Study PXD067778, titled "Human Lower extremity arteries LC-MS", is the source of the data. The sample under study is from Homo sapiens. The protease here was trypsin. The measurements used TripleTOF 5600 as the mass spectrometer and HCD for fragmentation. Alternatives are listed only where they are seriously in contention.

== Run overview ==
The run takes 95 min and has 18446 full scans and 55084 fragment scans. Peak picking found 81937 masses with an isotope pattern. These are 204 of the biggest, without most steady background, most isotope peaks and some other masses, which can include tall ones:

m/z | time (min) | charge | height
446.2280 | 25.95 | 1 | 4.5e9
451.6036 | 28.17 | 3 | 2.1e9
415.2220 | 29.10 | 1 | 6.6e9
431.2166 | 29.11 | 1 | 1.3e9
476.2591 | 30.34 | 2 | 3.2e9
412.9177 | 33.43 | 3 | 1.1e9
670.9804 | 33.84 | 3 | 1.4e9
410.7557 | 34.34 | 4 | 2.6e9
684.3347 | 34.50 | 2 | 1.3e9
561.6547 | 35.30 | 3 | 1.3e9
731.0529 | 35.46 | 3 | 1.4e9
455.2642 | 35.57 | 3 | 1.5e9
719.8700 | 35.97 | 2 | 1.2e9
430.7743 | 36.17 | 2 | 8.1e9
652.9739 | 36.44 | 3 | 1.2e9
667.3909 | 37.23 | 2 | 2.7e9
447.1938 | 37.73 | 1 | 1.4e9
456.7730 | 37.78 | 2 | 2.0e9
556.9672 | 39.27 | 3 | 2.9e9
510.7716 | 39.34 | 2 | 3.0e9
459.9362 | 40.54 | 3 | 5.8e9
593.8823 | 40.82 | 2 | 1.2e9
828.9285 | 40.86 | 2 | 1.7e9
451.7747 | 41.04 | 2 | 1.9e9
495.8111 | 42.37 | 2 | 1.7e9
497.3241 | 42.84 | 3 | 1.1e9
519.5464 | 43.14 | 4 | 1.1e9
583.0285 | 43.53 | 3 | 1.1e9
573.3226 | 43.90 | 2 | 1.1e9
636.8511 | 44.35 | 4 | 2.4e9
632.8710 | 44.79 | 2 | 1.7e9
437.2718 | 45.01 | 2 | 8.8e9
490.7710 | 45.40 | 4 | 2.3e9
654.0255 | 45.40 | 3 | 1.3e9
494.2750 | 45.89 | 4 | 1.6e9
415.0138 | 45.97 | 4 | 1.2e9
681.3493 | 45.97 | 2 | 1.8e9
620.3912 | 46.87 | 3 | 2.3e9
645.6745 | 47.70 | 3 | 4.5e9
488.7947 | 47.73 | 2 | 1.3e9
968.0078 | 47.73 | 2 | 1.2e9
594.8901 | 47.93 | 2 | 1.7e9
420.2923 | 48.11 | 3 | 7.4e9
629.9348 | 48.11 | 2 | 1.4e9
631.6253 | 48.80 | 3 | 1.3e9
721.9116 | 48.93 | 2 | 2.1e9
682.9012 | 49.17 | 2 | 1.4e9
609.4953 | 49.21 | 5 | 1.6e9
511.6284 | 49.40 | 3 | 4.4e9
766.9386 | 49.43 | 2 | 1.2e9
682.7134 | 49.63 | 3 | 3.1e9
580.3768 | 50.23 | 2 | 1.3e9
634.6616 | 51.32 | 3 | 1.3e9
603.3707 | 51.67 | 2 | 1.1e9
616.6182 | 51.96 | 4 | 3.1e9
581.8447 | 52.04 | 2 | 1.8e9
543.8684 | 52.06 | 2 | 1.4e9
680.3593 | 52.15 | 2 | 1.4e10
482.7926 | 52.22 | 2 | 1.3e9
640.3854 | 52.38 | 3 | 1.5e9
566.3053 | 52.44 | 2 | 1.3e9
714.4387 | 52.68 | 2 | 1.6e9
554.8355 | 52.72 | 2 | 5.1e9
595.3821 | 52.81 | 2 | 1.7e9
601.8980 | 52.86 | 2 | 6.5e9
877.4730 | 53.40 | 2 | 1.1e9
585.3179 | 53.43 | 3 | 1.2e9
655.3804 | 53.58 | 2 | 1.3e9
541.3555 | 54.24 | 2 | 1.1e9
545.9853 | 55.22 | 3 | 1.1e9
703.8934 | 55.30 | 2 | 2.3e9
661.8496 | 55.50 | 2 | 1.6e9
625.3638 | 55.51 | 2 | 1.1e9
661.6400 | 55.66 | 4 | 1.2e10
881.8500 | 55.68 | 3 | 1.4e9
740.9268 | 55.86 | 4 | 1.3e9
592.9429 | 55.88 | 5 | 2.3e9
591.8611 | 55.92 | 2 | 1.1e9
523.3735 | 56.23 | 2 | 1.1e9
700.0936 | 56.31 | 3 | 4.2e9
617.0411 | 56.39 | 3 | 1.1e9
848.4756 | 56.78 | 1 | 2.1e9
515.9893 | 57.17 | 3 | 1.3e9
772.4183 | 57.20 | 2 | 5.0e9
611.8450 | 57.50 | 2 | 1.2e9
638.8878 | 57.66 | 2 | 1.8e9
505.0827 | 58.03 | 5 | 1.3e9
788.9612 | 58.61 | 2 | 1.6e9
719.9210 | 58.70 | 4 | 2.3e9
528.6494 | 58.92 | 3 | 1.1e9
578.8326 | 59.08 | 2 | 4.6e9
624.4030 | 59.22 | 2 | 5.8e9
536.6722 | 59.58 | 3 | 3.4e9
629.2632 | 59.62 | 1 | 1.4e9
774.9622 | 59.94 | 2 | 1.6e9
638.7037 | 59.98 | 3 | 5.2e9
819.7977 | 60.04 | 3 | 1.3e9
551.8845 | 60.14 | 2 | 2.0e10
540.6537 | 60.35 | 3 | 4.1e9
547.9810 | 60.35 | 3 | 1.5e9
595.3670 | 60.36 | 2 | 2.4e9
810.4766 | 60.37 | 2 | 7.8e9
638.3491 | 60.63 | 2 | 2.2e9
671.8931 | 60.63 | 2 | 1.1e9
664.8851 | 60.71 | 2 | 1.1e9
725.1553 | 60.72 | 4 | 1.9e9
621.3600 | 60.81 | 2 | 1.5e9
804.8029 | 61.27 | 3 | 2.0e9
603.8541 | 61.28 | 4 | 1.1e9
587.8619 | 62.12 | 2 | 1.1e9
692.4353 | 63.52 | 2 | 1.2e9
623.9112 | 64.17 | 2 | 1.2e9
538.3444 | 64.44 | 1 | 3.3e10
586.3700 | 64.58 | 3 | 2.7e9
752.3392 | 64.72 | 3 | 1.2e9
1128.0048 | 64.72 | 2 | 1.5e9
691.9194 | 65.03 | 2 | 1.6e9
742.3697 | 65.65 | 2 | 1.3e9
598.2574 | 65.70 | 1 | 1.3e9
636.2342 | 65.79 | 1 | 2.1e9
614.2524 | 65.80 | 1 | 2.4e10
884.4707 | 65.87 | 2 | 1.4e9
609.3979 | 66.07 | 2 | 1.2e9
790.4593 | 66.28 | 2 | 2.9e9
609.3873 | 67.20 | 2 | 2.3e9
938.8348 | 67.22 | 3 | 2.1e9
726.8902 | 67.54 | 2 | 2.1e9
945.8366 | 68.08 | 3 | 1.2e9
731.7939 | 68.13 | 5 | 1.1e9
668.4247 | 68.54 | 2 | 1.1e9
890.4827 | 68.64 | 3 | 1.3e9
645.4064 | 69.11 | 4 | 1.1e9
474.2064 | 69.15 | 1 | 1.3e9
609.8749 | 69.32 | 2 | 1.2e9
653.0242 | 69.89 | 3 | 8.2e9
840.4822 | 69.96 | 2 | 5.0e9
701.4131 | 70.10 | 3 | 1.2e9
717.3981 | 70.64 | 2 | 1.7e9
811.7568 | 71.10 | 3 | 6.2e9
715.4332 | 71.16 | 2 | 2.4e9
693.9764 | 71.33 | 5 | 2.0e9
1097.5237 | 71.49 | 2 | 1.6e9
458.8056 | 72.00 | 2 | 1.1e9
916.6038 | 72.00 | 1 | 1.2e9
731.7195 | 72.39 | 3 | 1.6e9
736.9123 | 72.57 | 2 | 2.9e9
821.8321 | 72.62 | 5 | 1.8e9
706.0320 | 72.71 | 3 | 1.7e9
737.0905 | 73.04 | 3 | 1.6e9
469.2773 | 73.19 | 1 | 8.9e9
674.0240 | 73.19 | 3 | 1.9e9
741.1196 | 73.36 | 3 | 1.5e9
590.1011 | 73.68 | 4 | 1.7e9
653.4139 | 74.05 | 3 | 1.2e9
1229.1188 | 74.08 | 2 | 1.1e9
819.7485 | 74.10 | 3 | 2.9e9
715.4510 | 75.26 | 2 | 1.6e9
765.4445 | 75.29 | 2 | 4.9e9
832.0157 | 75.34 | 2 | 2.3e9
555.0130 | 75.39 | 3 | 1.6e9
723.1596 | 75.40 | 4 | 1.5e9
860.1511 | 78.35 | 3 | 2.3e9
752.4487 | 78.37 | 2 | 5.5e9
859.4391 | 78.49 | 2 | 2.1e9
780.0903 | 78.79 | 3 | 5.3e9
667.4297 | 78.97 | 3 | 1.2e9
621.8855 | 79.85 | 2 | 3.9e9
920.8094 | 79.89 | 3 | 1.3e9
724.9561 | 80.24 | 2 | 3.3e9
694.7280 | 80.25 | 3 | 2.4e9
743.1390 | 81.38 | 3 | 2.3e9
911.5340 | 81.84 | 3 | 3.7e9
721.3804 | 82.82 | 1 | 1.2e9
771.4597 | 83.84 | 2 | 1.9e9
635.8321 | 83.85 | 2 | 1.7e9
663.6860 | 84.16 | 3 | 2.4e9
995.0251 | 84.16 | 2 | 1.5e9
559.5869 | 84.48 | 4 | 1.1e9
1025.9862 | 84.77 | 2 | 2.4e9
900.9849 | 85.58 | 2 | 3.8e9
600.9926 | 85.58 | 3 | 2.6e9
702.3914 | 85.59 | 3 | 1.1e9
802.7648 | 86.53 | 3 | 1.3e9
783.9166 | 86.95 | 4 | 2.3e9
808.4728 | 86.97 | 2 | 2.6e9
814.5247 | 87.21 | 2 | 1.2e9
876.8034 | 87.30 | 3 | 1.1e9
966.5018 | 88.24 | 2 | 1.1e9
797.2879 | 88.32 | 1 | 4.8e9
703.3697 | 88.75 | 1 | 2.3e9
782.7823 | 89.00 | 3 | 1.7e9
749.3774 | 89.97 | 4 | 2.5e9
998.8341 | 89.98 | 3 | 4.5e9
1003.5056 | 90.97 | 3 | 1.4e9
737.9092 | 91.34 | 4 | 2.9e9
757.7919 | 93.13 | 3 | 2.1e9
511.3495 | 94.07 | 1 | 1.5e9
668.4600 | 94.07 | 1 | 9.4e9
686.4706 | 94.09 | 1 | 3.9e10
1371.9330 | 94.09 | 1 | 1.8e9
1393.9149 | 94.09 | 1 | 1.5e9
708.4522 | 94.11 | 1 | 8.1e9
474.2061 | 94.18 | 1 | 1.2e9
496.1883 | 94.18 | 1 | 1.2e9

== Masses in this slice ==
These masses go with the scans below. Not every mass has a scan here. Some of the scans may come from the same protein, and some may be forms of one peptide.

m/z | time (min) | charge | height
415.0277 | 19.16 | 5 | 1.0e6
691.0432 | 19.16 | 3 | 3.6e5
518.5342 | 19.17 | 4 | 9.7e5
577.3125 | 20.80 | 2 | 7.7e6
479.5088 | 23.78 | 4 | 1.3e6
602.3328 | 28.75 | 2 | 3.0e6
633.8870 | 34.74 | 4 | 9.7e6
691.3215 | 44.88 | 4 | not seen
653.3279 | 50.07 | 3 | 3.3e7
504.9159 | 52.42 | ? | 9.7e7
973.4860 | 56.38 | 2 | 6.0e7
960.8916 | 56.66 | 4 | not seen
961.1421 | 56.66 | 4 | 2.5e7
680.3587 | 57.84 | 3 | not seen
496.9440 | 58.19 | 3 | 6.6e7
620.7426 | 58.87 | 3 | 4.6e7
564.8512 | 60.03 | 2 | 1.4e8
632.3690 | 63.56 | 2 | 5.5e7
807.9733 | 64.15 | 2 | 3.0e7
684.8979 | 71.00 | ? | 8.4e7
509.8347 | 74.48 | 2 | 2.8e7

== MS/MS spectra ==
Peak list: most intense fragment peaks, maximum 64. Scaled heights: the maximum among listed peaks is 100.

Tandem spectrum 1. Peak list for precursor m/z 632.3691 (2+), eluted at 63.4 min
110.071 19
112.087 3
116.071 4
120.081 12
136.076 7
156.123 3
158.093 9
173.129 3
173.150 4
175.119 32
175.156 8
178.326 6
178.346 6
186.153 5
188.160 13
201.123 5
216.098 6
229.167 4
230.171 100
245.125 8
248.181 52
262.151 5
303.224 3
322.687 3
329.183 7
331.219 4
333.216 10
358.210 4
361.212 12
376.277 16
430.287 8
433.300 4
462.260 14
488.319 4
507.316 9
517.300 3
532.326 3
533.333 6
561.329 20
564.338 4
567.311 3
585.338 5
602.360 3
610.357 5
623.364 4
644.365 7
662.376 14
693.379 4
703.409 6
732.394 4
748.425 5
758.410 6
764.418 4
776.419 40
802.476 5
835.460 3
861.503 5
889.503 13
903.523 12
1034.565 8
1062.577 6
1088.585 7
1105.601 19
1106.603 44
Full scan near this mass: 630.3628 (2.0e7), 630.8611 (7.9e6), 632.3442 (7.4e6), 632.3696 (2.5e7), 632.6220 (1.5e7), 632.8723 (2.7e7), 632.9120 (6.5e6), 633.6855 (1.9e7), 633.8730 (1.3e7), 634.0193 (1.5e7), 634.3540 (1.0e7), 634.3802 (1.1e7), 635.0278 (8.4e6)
Peak identities: {"R-NH3 immonium": 112.09, "y1-NH3": 158.09, "y1": 175.12, "tag ion": 230.17, "y2-NH3": 245.13, "y2": 262.15, "TNL internal": 329.18, "a1": 333.22, "y3-NH3": 358.21, "b1": 361.21, "b2": 462.26, "y4": 488.32, "a3": 533.33, "b3": 561.33, "y5-NH3": 585.34, "y5": 602.36, "precursor-H2O++": 623.36, "b4-H2O": 644.37, "b4": 662.38, "y6": 703.41, "a5": 748.43, "b5-H2O": 758.41, "b5": 776.42, "y7": 802.48, "a6": 861.50, "b6": 889.50, "y8": 903.52}
Proposed peptide: [TMT6plex]-MTVTNLLSR
Estimated probability: 0.99
Also possible: -
From: Leiomodin-1 (LMOD1, P29536)

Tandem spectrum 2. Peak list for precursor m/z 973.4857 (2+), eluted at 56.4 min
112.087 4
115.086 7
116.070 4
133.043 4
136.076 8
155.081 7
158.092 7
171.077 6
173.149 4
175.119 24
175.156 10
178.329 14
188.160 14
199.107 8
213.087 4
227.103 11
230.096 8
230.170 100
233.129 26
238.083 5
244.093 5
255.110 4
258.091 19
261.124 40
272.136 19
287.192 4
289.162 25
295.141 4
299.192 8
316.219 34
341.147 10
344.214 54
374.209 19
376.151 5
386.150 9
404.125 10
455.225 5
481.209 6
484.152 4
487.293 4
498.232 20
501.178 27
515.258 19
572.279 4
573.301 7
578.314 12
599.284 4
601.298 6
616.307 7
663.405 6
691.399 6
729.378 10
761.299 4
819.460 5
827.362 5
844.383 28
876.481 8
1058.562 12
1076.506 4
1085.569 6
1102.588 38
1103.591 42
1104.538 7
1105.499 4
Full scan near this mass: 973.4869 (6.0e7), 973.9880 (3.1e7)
Peak identities: {"R-NH3 immonium": 112.09, "C(cam) immonium": 133.04, "Y immonium": 136.08, "y1-NH3": 158.09, "y1": 175.12, "tag ion": 230.17, "y2-NH3": 272.14, "y2": 289.16, "a1": 316.22, "QDP internal": 341.15, "b1": 344.21, "PYI internal": 374.21, "DPY internal": 376.15, "PC[Carbamidomethyl]Q internal": 386.15, "C[Carbamidomethyl]QD internal": 404.13, "PYIL internal": 487.29, "y4-NH3": 498.23, "PC[Carbamidomethyl]QD internal": 501.18, "y4": 515.26, "a3": 573.30, "y5-NH3": 599.28, "b3": 601.30, "y5": 616.31, "b5-NH3": 827.36, "b5": 844.38, "y9-NH3": 1085.57, "y9": 1102.59, "y9 isotope": 1103.59}
Proposed peptide: [TMT6plex]-NPC[Carbamidomethyl]QDPYILTPENR
Estimated probability: 0.99
Also possible: -
From: EGF-containing fibulin-like extracellular matrix protein 1 (EFEMP1, Q12805)

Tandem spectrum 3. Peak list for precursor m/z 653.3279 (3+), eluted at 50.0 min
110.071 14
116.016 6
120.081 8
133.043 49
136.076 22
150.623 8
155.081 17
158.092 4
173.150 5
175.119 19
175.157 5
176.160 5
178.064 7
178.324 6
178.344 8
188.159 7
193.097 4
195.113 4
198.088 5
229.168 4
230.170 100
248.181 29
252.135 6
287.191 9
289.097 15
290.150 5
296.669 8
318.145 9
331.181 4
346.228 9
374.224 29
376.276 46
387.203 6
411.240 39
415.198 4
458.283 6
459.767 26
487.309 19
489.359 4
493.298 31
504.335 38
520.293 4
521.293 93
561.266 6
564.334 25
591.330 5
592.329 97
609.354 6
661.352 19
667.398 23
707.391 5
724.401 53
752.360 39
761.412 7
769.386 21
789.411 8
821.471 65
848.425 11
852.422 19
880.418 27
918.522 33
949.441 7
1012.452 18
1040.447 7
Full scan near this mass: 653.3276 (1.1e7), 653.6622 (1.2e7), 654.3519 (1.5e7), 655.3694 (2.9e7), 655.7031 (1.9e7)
Peak identities: {"F immonium": 120.08, "C(cam) immonium": 133.04, "Y immonium": 136.08, "PG internal": 155.08, "PP internal": 195.11, "tag ion": 230.17, "PPG internal": 252.14, "b1": 287.19, "C[Carbamidomethyl]Q internal": 289.10, "PGY internal": 318.15, "a2": 346.23, "b2": 374.22, "y1": 376.28, "y5++": 411.24, "PPGY internal": 415.20, "y6++": 459.77, "y2-NH3": 487.31, "a3": 493.30, "y2": 504.34, "b3": 521.29, "a4": 564.33, "b4": 592.33, "y3": 667.40, "y4-NH3": 707.39, "b5": 752.36, "y5": 821.47, "a6": 852.42, "b6": 880.42, "y6": 918.52, "a7": 1012.45, "b7": 1040.45}
Proposed peptide: [TMT6plex]-GSFAC[Carbamidomethyl]QC[Carbamidomethyl]PPGYQK[TMT6plex]
Estimated probability: 0.99
Also possible: -
From: EGF-containing fibulin-like extracellular matrix protein 1 (EFEMP1, Q12805)

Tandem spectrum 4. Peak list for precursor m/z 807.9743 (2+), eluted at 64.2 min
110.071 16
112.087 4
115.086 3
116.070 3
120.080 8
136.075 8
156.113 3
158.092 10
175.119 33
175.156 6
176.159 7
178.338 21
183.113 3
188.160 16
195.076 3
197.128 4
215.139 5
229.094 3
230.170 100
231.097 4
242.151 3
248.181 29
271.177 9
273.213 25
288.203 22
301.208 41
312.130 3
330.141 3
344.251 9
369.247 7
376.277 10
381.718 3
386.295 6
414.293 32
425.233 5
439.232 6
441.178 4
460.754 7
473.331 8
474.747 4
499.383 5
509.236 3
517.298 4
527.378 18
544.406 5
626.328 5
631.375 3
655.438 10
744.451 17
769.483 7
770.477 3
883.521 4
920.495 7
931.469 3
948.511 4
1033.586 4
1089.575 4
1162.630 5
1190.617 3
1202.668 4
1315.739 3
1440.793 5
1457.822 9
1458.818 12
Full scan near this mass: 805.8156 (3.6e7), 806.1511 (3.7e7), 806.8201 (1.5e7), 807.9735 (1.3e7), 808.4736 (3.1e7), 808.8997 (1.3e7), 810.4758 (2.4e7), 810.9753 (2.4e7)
Peak identities: {"R-NH3 immonium": 112.09, "y1-NH3": 158.09, "y1": 175.12, "tag ion": 230.17, "y2-NH3": 271.18, "a1": 273.21, "y2": 288.20, "b1": 301.21, "NNT-H2O internal": 312.13, "NNT internal": 330.14, "a2": 386.30, "b2": 414.29, "a3": 499.38, "b3": 527.38, "y5": 631.38, "b4": 655.44, "b5": 769.48, "b6": 883.52}
Proposed peptide: [TMT6plex]-ALLQNNTLTELR
Estimated probability: 0.99
Also possible: -
From: Leiomodin-1 (LMOD1, P29536)

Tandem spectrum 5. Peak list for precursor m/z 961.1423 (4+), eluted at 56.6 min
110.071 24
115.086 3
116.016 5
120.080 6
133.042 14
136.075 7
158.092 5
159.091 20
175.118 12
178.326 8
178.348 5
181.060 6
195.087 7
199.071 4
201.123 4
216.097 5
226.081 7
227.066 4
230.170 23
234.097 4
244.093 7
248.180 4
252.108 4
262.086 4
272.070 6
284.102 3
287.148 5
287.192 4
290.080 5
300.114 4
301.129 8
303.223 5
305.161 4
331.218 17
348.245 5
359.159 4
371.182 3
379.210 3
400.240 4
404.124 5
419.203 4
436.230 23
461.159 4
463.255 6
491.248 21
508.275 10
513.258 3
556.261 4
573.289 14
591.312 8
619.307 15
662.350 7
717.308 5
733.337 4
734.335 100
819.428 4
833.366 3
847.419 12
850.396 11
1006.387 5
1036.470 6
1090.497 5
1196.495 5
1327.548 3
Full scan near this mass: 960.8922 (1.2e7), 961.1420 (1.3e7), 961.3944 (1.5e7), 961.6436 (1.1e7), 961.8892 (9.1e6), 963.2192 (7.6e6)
Peak identities: {"H immonium": 110.07, "F immonium": 120.08, "C(cam) immonium": 133.04, "Y immonium": 136.08, "y1-NH3": 158.09, "W immonium": 159.09, "y1": 175.12, "HG internal": 195.09, "TN internal": 216.10, "tag ion": 230.17, "QD internal": 244.09, "HGG internal": 252.11, "EC[Carbamidomethyl]-CO internal": 262.09, "EC[Carbamidomethyl]-H2O internal": 272.07, "y5++": 287.15, "EC[Carbamidomethyl] internal": 290.08, "WN internal": 301.13, "a1": 303.22, "y2-NH3": 305.16, "b1": 331.22, "y3": 379.21, "C[Carbamidomethyl]QD internal": 404.12, "y4-NH3": 419.20, "y4": 436.23, "C[Carbamidomethyl]WN internal": 461.16, "a2": 463.26, "b2": 491.25, "y5-NH3": 556.26, "y5": 573.29, "a3": 591.31, "b3": 619.31, "b4-NH3": 717.31, "b4": 734.34, "a5": 819.43, "y7-NH3": 833.37, "b5": 847.42, "y7": 850.40, "y8": 1036.47, "b7": 1090.50, "y9": 1196.50, "y10": 1327.55}
Proposed peptide: [TMT6plex]-TC[Carbamidomethyl]QDINEC[Carbamidomethyl]ETTNEC[Carbamidomethyl]REDEMC[Carbamidomethyl]WNYHGGFR at M+1
Estimated probability: 0.85
Also possible: -
From: EGF-containing fibulin-like extracellular matrix protein 1 (EFEMP1, Q12805)

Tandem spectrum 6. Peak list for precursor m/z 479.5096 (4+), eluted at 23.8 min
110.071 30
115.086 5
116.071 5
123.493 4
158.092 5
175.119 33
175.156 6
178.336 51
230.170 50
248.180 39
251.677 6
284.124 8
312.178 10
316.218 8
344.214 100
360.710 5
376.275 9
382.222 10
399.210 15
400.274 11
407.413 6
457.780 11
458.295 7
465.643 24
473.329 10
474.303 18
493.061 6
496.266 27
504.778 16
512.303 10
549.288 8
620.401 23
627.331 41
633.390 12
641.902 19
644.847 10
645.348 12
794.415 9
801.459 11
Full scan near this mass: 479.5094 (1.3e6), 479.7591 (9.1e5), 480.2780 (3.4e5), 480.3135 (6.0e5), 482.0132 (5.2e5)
Peak identities: {"H immonium": 110.07, "y1-NH3": 158.09, "y1": 175.12, "tag ion": 230.17, "PAD internal": 284.12, "y2": 312.18, "a1": 316.22, "b1": 344.21, "PQR internal": 382.22, "y3": 399.21, "y4": 496.27, "b7++": 504.78, "b3": 512.30, "b4": 627.33, "y11++": 644.85, "y11++ isotope": 645.35}
Proposed peptide: [TMT6plex]-NPADPQRIPSNPSHR
Estimated probability: 0.99
Also possible: -
From: EGF-containing fibulin-like extracellular matrix protein 1 (EFEMP1, Q12805)

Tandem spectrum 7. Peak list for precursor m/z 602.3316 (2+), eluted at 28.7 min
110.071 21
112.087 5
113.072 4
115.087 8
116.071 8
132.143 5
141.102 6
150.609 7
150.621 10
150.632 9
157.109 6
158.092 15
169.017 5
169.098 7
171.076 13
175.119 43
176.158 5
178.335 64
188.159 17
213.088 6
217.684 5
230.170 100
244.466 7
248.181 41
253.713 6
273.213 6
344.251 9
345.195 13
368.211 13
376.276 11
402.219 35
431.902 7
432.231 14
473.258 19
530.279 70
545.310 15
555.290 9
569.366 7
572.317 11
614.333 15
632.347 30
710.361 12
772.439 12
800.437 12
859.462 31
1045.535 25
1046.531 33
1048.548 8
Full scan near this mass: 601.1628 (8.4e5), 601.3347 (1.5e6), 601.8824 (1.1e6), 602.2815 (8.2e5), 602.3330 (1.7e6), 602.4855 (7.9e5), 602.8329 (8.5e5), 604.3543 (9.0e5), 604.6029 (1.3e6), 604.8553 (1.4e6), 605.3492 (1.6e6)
Peak identities: {"R-NH3 immonium": 112.09, "y1-H2O": 157.11, "y1-NH3": 158.09, "y1": 175.12, "tag ion": 230.17, "b1": 345.20, "b2": 432.23, "b3": 545.31, "y5-NH3": 555.29, "y5": 572.32, "b4-H2O": 614.33, "b4": 632.35, "y7": 772.44, "b6": 800.44, "y8": 859.46}
Proposed peptide: [TMT6plex]-N[Deamidated]SLSPATQR
Estimated probability: 0.99
Also possible: -
From: Leiomodin-1 (LMOD1, P29536)

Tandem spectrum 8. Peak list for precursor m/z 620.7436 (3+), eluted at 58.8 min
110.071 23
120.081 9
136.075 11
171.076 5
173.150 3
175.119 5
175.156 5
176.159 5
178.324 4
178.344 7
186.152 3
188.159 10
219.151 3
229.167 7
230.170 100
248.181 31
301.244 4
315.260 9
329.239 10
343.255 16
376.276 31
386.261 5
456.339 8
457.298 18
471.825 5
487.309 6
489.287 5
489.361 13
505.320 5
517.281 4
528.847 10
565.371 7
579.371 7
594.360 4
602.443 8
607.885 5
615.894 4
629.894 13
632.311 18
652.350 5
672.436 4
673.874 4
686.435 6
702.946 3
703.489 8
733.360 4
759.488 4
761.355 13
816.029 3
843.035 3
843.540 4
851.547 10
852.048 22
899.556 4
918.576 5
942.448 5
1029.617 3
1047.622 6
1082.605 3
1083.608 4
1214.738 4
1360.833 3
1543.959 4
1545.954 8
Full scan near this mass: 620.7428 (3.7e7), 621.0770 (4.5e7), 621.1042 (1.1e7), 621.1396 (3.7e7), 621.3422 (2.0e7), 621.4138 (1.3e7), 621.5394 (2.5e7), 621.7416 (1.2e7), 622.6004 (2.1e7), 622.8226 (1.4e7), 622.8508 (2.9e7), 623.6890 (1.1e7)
Peak identities: {"tag ion": 230.17, "a1": 315.26, "b1": 343.26, "y1": 376.28, "b2": 456.34, "b4++": 471.83, "y2": 489.36, "b5++": 528.85, "b6++": 579.37, "y3": 602.44, "b7++": 629.89, "b8++": 686.44, "y8++": 702.95, "y4": 703.49, "y9++": 759.49, "y6": 918.58, "y7-H2O": 1029.62, "y7": 1047.62}
Proposed peptide: [TMT6plex]-LLK[TMT6plex]ENTTLLK[TMT6plex]
Estimated probability: 0.99
Also possible: -
From: Leiomodin-1 (LMOD1, P29536)

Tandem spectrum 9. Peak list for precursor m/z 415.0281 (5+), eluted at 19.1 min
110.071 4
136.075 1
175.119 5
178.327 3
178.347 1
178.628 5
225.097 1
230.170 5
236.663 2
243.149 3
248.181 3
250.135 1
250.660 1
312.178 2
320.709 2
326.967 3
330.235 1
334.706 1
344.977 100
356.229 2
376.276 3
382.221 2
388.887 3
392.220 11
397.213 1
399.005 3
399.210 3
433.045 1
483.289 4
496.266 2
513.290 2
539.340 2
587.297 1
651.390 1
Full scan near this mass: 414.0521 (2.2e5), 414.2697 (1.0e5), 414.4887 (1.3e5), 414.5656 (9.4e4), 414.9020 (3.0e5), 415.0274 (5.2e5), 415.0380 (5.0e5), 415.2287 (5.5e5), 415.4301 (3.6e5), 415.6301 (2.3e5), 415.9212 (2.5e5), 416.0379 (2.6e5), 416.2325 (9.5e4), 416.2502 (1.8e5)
Relative to scan 6, the neutral mass is about 156.09 Da heavier. The peaks in common include that scan's y1, y2, y3 and y4.
Peak identities: {"H immonium": 110.07, "y1": 175.12, "tag ion": 230.17, "b2++": 250.66, "y2": 312.18, "b4++": 334.71, "PQR internal": 382.22, "b8+++": 388.89, "b5++": 392.22, "y3": 399.21, "b2-NH3": 483.29, "y4": 496.27}
Proposed peptide: [TMT6plex]-RNPADPQRIPSNPSHR
Estimated probability: 0.99
Also possible: -
From: EGF-containing fibulin-like extracellular matrix protein 1 (EFEMP1, Q12805)

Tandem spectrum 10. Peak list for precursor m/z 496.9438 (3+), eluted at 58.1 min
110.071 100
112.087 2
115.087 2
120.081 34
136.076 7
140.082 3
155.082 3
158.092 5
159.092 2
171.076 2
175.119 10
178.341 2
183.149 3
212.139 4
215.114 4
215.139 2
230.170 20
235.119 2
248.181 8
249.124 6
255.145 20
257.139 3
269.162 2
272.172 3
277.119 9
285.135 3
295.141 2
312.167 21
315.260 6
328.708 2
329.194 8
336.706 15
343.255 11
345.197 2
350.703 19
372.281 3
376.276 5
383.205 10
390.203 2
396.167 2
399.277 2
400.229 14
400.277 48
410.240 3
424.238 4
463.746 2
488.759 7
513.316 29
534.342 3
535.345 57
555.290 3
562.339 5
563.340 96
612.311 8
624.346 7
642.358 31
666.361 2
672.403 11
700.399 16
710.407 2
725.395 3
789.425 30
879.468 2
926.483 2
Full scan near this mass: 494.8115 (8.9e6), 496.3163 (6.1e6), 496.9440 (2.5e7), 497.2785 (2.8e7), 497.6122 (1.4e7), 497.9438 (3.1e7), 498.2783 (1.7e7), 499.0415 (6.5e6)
Peak identities: {"H immonium": 110.07, "R-NH3 immonium": 112.09, "F immonium": 120.08, "Y immonium": 136.08, "GP internal": 155.08, "y1-NH3": 158.09, "y1": 175.12, "tag ion": 230.17, "FE-CO internal": 249.12, "y2-NH3": 255.15, "HF-CO internal": 257.14, "y2": 272.17, "FE internal": 277.12, "HF internal": 285.14, "y3-NH3": 312.17, "a1": 315.26, "y3": 329.19, "b1": 343.26, "b4++": 350.70, "a2": 372.28, "y4-NH3": 383.21, "FEL internal": 390.20, "y4": 400.23, "b2": 400.28, "b5++": 424.24, "y8++": 463.75, "b6++": 488.76, "y5": 513.32, "a3": 535.35, "b3": 563.34, "y6-H2O": 624.35, "y6": 642.36, "a4": 672.40, "b4": 700.40, "y7": 789.43, "y8": 926.48}
Proposed peptide: [TMT6plex]-LGYHFELAGPR
Estimated probability: 0.99
Also possible: -
From: Leiomodin-1 (LMOD1, P29536)

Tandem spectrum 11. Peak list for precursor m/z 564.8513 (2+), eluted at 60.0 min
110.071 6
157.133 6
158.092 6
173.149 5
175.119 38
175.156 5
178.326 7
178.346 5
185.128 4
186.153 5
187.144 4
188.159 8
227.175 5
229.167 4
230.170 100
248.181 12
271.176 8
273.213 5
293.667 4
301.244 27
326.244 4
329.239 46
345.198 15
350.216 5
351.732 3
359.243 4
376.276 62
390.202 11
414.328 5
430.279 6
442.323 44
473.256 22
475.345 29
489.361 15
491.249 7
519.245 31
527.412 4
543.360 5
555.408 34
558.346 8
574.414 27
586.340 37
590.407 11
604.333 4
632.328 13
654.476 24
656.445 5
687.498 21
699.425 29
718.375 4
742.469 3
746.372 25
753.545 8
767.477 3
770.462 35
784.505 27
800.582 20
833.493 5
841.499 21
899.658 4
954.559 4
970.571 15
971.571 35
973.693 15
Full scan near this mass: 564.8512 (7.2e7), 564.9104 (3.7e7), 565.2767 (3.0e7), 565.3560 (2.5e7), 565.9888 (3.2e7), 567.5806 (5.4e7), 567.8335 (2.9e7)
Peak identities: {"y1-NH3": 158.09, "y1": 175.12, "tag ion": 230.17, "y2-NH3": 271.18, "b1": 345.20, "y3": 359.24, "y4": 430.28, "b2": 473.26, "y5": 543.36, "a3": 558.35, "b3": 586.34, "y6": 656.45, "b4": 699.43, "a5": 742.47, "y7-NH3": 767.48, "b5": 770.46, "y7": 784.51, "b6": 841.50}
Proposed peptide: [TMT6plex]-DQLLAAIR
Estimated probability: 0.99
Also possible: -
From: Leiomodin-1 (LMOD1, P29536)

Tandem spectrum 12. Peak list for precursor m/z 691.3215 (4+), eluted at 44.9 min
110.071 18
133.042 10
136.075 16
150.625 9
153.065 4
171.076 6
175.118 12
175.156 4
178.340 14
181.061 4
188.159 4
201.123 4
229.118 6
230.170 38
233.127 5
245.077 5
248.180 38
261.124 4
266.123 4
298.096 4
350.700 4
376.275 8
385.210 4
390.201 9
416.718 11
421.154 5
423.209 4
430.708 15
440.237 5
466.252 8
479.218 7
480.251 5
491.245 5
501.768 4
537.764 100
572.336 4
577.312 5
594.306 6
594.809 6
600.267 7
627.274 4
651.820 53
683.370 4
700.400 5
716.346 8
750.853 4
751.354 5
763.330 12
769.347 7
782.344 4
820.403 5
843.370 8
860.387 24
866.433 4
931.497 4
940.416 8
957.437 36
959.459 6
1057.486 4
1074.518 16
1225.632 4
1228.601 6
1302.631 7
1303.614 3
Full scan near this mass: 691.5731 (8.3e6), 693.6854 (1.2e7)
Peak identities: {"H immonium": 110.07, "C(cam) immonium": 133.04, "Y immonium": 136.08, "y1": 175.12, "DI-CO internal": 201.12, "DI internal": 229.12, "tag ion": 230.17, "PY-CO internal": 233.13, "DE internal": 245.08, "PY internal": 261.12, "HQ internal": 266.12, "C[Carbamidomethyl]H internal": 298.10, "b4++": 350.70, "PYC[Carbamidomethyl] internal": 421.15, "y3-NH3": 423.21, "y3": 440.24, "y7++": 479.22, "b6++": 480.25, "b7++": 537.76, "b3": 572.34, "b8++": 594.31, "b8++ isotope": 594.81, "y4": 600.27, "b9++": 651.82, "b4-NH3": 683.37, "b4": 700.40, "b10++": 716.35, "y5": 763.33, "y6": 860.39, "y7-NH3": 940.42, "y7": 957.44, "b7-NH3": 1057.49, "b7": 1074.52, "b9": 1302.63}
Proposed peptide: [TMT6plex]-RGEQC[Carbamidomethyl]VDIDEC[Carbamidomethyl]TIPPYC[Carbamidomethyl]HQR
Estimated probability: 0.99
Also possible: -
From: EGF-containing fibulin-like extracellular matrix protein 1 (EFEMP1, Q12805)

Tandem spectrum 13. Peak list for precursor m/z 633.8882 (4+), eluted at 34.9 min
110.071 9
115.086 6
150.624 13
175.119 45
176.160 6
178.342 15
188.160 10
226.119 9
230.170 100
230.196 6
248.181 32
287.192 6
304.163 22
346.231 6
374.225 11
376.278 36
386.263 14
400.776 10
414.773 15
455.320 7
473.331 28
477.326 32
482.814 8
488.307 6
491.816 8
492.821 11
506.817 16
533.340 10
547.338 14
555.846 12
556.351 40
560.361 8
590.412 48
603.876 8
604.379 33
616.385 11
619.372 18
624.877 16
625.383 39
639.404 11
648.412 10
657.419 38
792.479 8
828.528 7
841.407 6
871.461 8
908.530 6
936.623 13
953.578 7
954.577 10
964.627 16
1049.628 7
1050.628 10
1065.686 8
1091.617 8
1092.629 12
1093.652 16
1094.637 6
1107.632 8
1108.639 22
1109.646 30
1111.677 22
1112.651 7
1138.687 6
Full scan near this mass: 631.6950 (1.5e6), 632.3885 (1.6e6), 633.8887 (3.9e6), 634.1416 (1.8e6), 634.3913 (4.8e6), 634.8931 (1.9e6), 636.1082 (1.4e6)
Peak identities: {"tag ion": 230.17, "b1": 287.19, "a2": 346.23, "b2": 374.23, "y1": 376.28, "b4++": 414.77, "y2-H2O": 455.32, "y2": 473.33, "b6++": 506.82, "y3": 560.36, "b8++": 619.37, "y4-H2O": 639.40, "y8++": 648.41, "y4": 657.42}
Proposed peptide: [TMT6plex]-GSPK[TMT6plex]PSPQPSPK[TMT6plex]PSPK[TMT6plex]
Estimated probability: 0.99
Also possible: -
From: Leiomodin-1 (LMOD1, P29536)

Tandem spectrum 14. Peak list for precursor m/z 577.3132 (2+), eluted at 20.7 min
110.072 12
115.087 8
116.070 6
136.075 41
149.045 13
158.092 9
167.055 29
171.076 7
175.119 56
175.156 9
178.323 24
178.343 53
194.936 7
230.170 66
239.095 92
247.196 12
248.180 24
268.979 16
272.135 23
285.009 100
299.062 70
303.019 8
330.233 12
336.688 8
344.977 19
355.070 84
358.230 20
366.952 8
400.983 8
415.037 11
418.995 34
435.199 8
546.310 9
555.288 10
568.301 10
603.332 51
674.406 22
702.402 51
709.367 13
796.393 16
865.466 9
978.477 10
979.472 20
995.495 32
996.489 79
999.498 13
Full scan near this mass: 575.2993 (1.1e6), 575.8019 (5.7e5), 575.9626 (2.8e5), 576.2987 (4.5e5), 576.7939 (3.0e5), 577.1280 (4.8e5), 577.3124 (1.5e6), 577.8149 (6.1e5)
Peak identities: {"Y immonium": 136.08, "y1-NH3": 158.09, "y1": 175.12, "tag ion": 230.17, "y2-NH3": 272.14, "a1": 330.23, "b1": 358.23, "y3-NH3": 435.20, "b3": 546.31, "b4": 603.33, "a5": 674.41, "b5": 702.40, "y6": 709.37, "y7": 796.39, "b6": 865.47}
Proposed peptide: [TMT6plex]-QSTGVYNR
Estimated probability: 0.99
Also possible: -
From: Leiomodin-1 (LMOD1, P29536)

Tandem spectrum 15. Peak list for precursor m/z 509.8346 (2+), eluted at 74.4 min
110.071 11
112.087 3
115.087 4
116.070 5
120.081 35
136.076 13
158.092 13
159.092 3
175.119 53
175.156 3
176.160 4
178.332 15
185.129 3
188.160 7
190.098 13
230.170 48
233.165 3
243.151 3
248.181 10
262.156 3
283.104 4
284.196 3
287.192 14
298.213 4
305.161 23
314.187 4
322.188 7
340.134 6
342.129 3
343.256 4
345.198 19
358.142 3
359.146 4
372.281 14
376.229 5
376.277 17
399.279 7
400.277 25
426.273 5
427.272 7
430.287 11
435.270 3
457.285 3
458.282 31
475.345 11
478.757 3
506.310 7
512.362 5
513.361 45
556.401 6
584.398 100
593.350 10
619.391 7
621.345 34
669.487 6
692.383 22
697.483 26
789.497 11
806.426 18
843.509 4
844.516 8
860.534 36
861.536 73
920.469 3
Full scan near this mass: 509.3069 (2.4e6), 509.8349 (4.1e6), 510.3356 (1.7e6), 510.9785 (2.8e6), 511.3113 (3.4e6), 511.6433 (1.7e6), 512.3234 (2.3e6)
Peak identities: {"R-NH3 immonium": 112.09, "F immonium": 120.08, "y1-NH3": 158.09, "y1": 175.12, "LA internal": 185.13, "tag ion": 230.17, "b1": 287.19, "ILA internal": 298.21, "y2-NH3": 305.16, "y2": 322.19, "a2": 372.28, "b2": 400.28, "y3": 435.27, "y4": 506.31, "b3": 513.36, "a4": 556.40, "b4": 584.40, "y5": 619.39, "a5": 669.49, "b5": 697.48}
Proposed peptide: [TMT6plex]-GILAIFR
Estimated probability: 0.99
Also possible: -
From: Leiomodin-1 (LMOD1, P29536)

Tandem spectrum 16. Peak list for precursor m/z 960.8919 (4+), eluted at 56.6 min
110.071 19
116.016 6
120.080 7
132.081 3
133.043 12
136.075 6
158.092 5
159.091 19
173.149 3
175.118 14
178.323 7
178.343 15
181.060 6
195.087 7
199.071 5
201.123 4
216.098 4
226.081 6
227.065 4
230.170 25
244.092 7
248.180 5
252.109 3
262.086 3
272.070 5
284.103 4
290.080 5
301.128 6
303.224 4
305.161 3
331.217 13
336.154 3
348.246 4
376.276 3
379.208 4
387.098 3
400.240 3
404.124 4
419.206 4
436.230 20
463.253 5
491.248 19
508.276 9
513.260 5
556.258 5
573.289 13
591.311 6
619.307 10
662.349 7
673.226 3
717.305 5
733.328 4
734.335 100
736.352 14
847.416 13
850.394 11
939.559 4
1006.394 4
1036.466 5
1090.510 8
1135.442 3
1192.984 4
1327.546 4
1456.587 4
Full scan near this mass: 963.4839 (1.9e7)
Peak identities: {"H immonium": 110.07, "F immonium": 120.08, "C(cam) immonium": 133.04, "Y immonium": 136.08, "y1-NH3": 158.09, "W immonium": 159.09, "y1": 175.12, "HG internal": 195.09, "TN internal": 216.10, "tag ion": 230.17, "QD internal": 244.09, "HGG internal": 252.11, "EC[Carbamidomethyl]-CO internal": 262.09, "EC[Carbamidomethyl]-H2O internal": 272.07, "EC[Carbamidomethyl] internal": 290.08, "WN internal": 301.13, "a1": 303.22, "y2-NH3": 305.16, "b1": 331.22, "y3": 379.21, "C[Carbamidomethyl]QD internal": 404.12, "y4-NH3": 419.21, "y4": 436.23, "a2": 463.25, "b2": 491.25, "y5-NH3": 556.26, "y5": 573.29, "a3": 591.31, "b3": 619.31, "b4-NH3": 717.31, "b4": 734.34, "y6": 736.35, "b5": 847.42, "y7": 850.39, "y8": 1036.47, "b7": 1090.51, "b17++": 1192.98, "y10": 1327.55, "y11": 1456.59}
Proposed peptide: [TMT6plex]-TC[Carbamidomethyl]QDINEC[Carbamidomethyl]ETTNEC[Carbamidomethyl]REDEMC[Carbamidomethyl]WNYHGGFR
Estimated probability: 0.99
Also possible: -
From: EGF-containing fibulin-like extracellular matrix protein 1 (EFEMP1, Q12805)

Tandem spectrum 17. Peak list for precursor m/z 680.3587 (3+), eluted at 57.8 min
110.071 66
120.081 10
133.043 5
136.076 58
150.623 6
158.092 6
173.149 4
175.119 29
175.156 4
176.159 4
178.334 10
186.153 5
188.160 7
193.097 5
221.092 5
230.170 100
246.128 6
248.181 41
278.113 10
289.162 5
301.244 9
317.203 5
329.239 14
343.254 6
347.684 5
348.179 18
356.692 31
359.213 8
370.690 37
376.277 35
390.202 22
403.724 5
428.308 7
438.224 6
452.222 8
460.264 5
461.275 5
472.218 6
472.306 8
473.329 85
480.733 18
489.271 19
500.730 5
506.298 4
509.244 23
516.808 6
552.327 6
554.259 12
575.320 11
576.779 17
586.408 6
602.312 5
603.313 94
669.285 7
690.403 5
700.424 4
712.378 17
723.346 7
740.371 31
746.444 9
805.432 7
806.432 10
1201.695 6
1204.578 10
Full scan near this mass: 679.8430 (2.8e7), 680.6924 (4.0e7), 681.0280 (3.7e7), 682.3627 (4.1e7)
Peak identities: {"H immonium": 110.07, "C(cam) immonium": 133.04, "Y immonium": 136.08, "YG-CO internal": 193.10, "YG internal": 221.09, "tag ion": 230.17, "YGG internal": 278.11, "b4++": 370.69, "y1": 376.28, "b1": 390.20, "b5++": 452.22, "a2": 461.28, "b6-NH3++": 472.22, "y2": 473.33, "b6++": 480.73, "b2": 489.27, "b7-NH3++": 500.73, "b7++": 509.24, "a3": 575.32, "y3": 586.41, "b3": 603.31, "a4": 712.38, "b4-NH3": 723.35, "b4": 740.37, "y4": 746.44}
Proposed peptide: [TMT6plex]-C[Carbamidomethyl]VNHYGGYLC[Carbamidomethyl]LPK[TMT6plex]
Estimated probability: 0.99
Also possible: -
From: EGF-containing fibulin-like extracellular matrix protein 1 (EFEMP1, Q12805)
Probably co-isolated: [TMT6plex]-VVFDDTYDR (2+), giving y1 175.12, b2 428.31, y4 554.26, y5 669.29, b4 690.40, b5 805.43

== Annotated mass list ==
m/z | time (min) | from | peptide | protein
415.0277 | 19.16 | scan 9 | [TMT6plex]-RNPADPQRIPSNPSHR | EFEMP1
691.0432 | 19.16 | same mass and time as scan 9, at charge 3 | [TMT6plex]-RNPADPQRIPSNPSHR | EFEMP1
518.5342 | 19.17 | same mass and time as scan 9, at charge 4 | [TMT6plex]-RNPADPQRIPSNPSHR | EFEMP1
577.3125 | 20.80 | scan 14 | [TMT6plex]-QSTGVYNR | LMOD1
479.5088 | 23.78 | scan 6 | [TMT6plex]-NPADPQRIPSNPSHR | EFEMP1
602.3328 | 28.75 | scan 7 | [TMT6plex]-N[Deamidated]SLSPATQR | LMOD1
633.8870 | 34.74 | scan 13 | [TMT6plex]-GSPK[TMT6plex]PSPQPSPK[TMT6plex]PSPK[TMT6plex] | LMOD1
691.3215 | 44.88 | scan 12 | [TMT6plex]-RGEQC[Carbamidomethyl]VDIDEC[Carbamidomethyl]TIPPYC[Carbamidomethyl]HQR | EFEMP1
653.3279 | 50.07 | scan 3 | [TMT6plex]-GSFAC[Carbamidomethyl]QC[Carbamidomethyl]PPGYQK[TMT6plex] | EFEMP1
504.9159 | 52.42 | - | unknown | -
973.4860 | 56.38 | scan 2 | [TMT6plex]-NPC[Carbamidomethyl]QDPYILTPENR | EFEMP1
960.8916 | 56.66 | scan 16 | [TMT6plex]-TC[Carbamidomethyl]QDINEC[Carbamidomethyl]ETTNEC[Carbamidomethyl]REDEMC[Carbamidomethyl]WNYHGGFR | EFEMP1
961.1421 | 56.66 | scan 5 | [TMT6plex]-TC[Carbamidomethyl]QDINEC[Carbamidomethyl]ETTNEC[Carbamidomethyl]REDEMC[Carbamidomethyl]WNYHGGFR at M+1 | EFEMP1
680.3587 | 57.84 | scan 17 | [TMT6plex]-C[Carbamidomethyl]VNHYGGYLC[Carbamidomethyl]LPK[TMT6plex] | EFEMP1
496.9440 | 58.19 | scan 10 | [TMT6plex]-LGYHFELAGPR | LMOD1
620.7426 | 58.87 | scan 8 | [TMT6plex]-LLK[TMT6plex]ENTTLLK[TMT6plex] | LMOD1
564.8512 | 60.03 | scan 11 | [TMT6plex]-DQLLAAIR | LMOD1
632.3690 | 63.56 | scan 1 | [TMT6plex]-MTVTNLLSR | LMOD1
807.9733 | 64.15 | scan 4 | [TMT6plex]-ALLQNNTLTELR | LMOD1
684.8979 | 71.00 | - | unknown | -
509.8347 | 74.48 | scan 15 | [TMT6plex]-GILAIFR | LMOD1

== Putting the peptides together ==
- Scans 1, 4, 7, 8, 10, 11, 13, 14 and 15: 9 peptides of Leiomodin-1 (LMOD1, P29536). These scans cover residues 58-65, 403-421, 440-469, 507-522, 552-560 and 576-583 of its 600 residues.
- Scans 2, 3, 5, 6, 9, 12, 16 and 17: 7 peptides of EGF-containing fibulin-like extracellular matrix protein 1 (EFEMP1, Q12805). These scans cover residues 61-73, 141-156, 195-227, 331-358 and 363-376 of its 493 residues.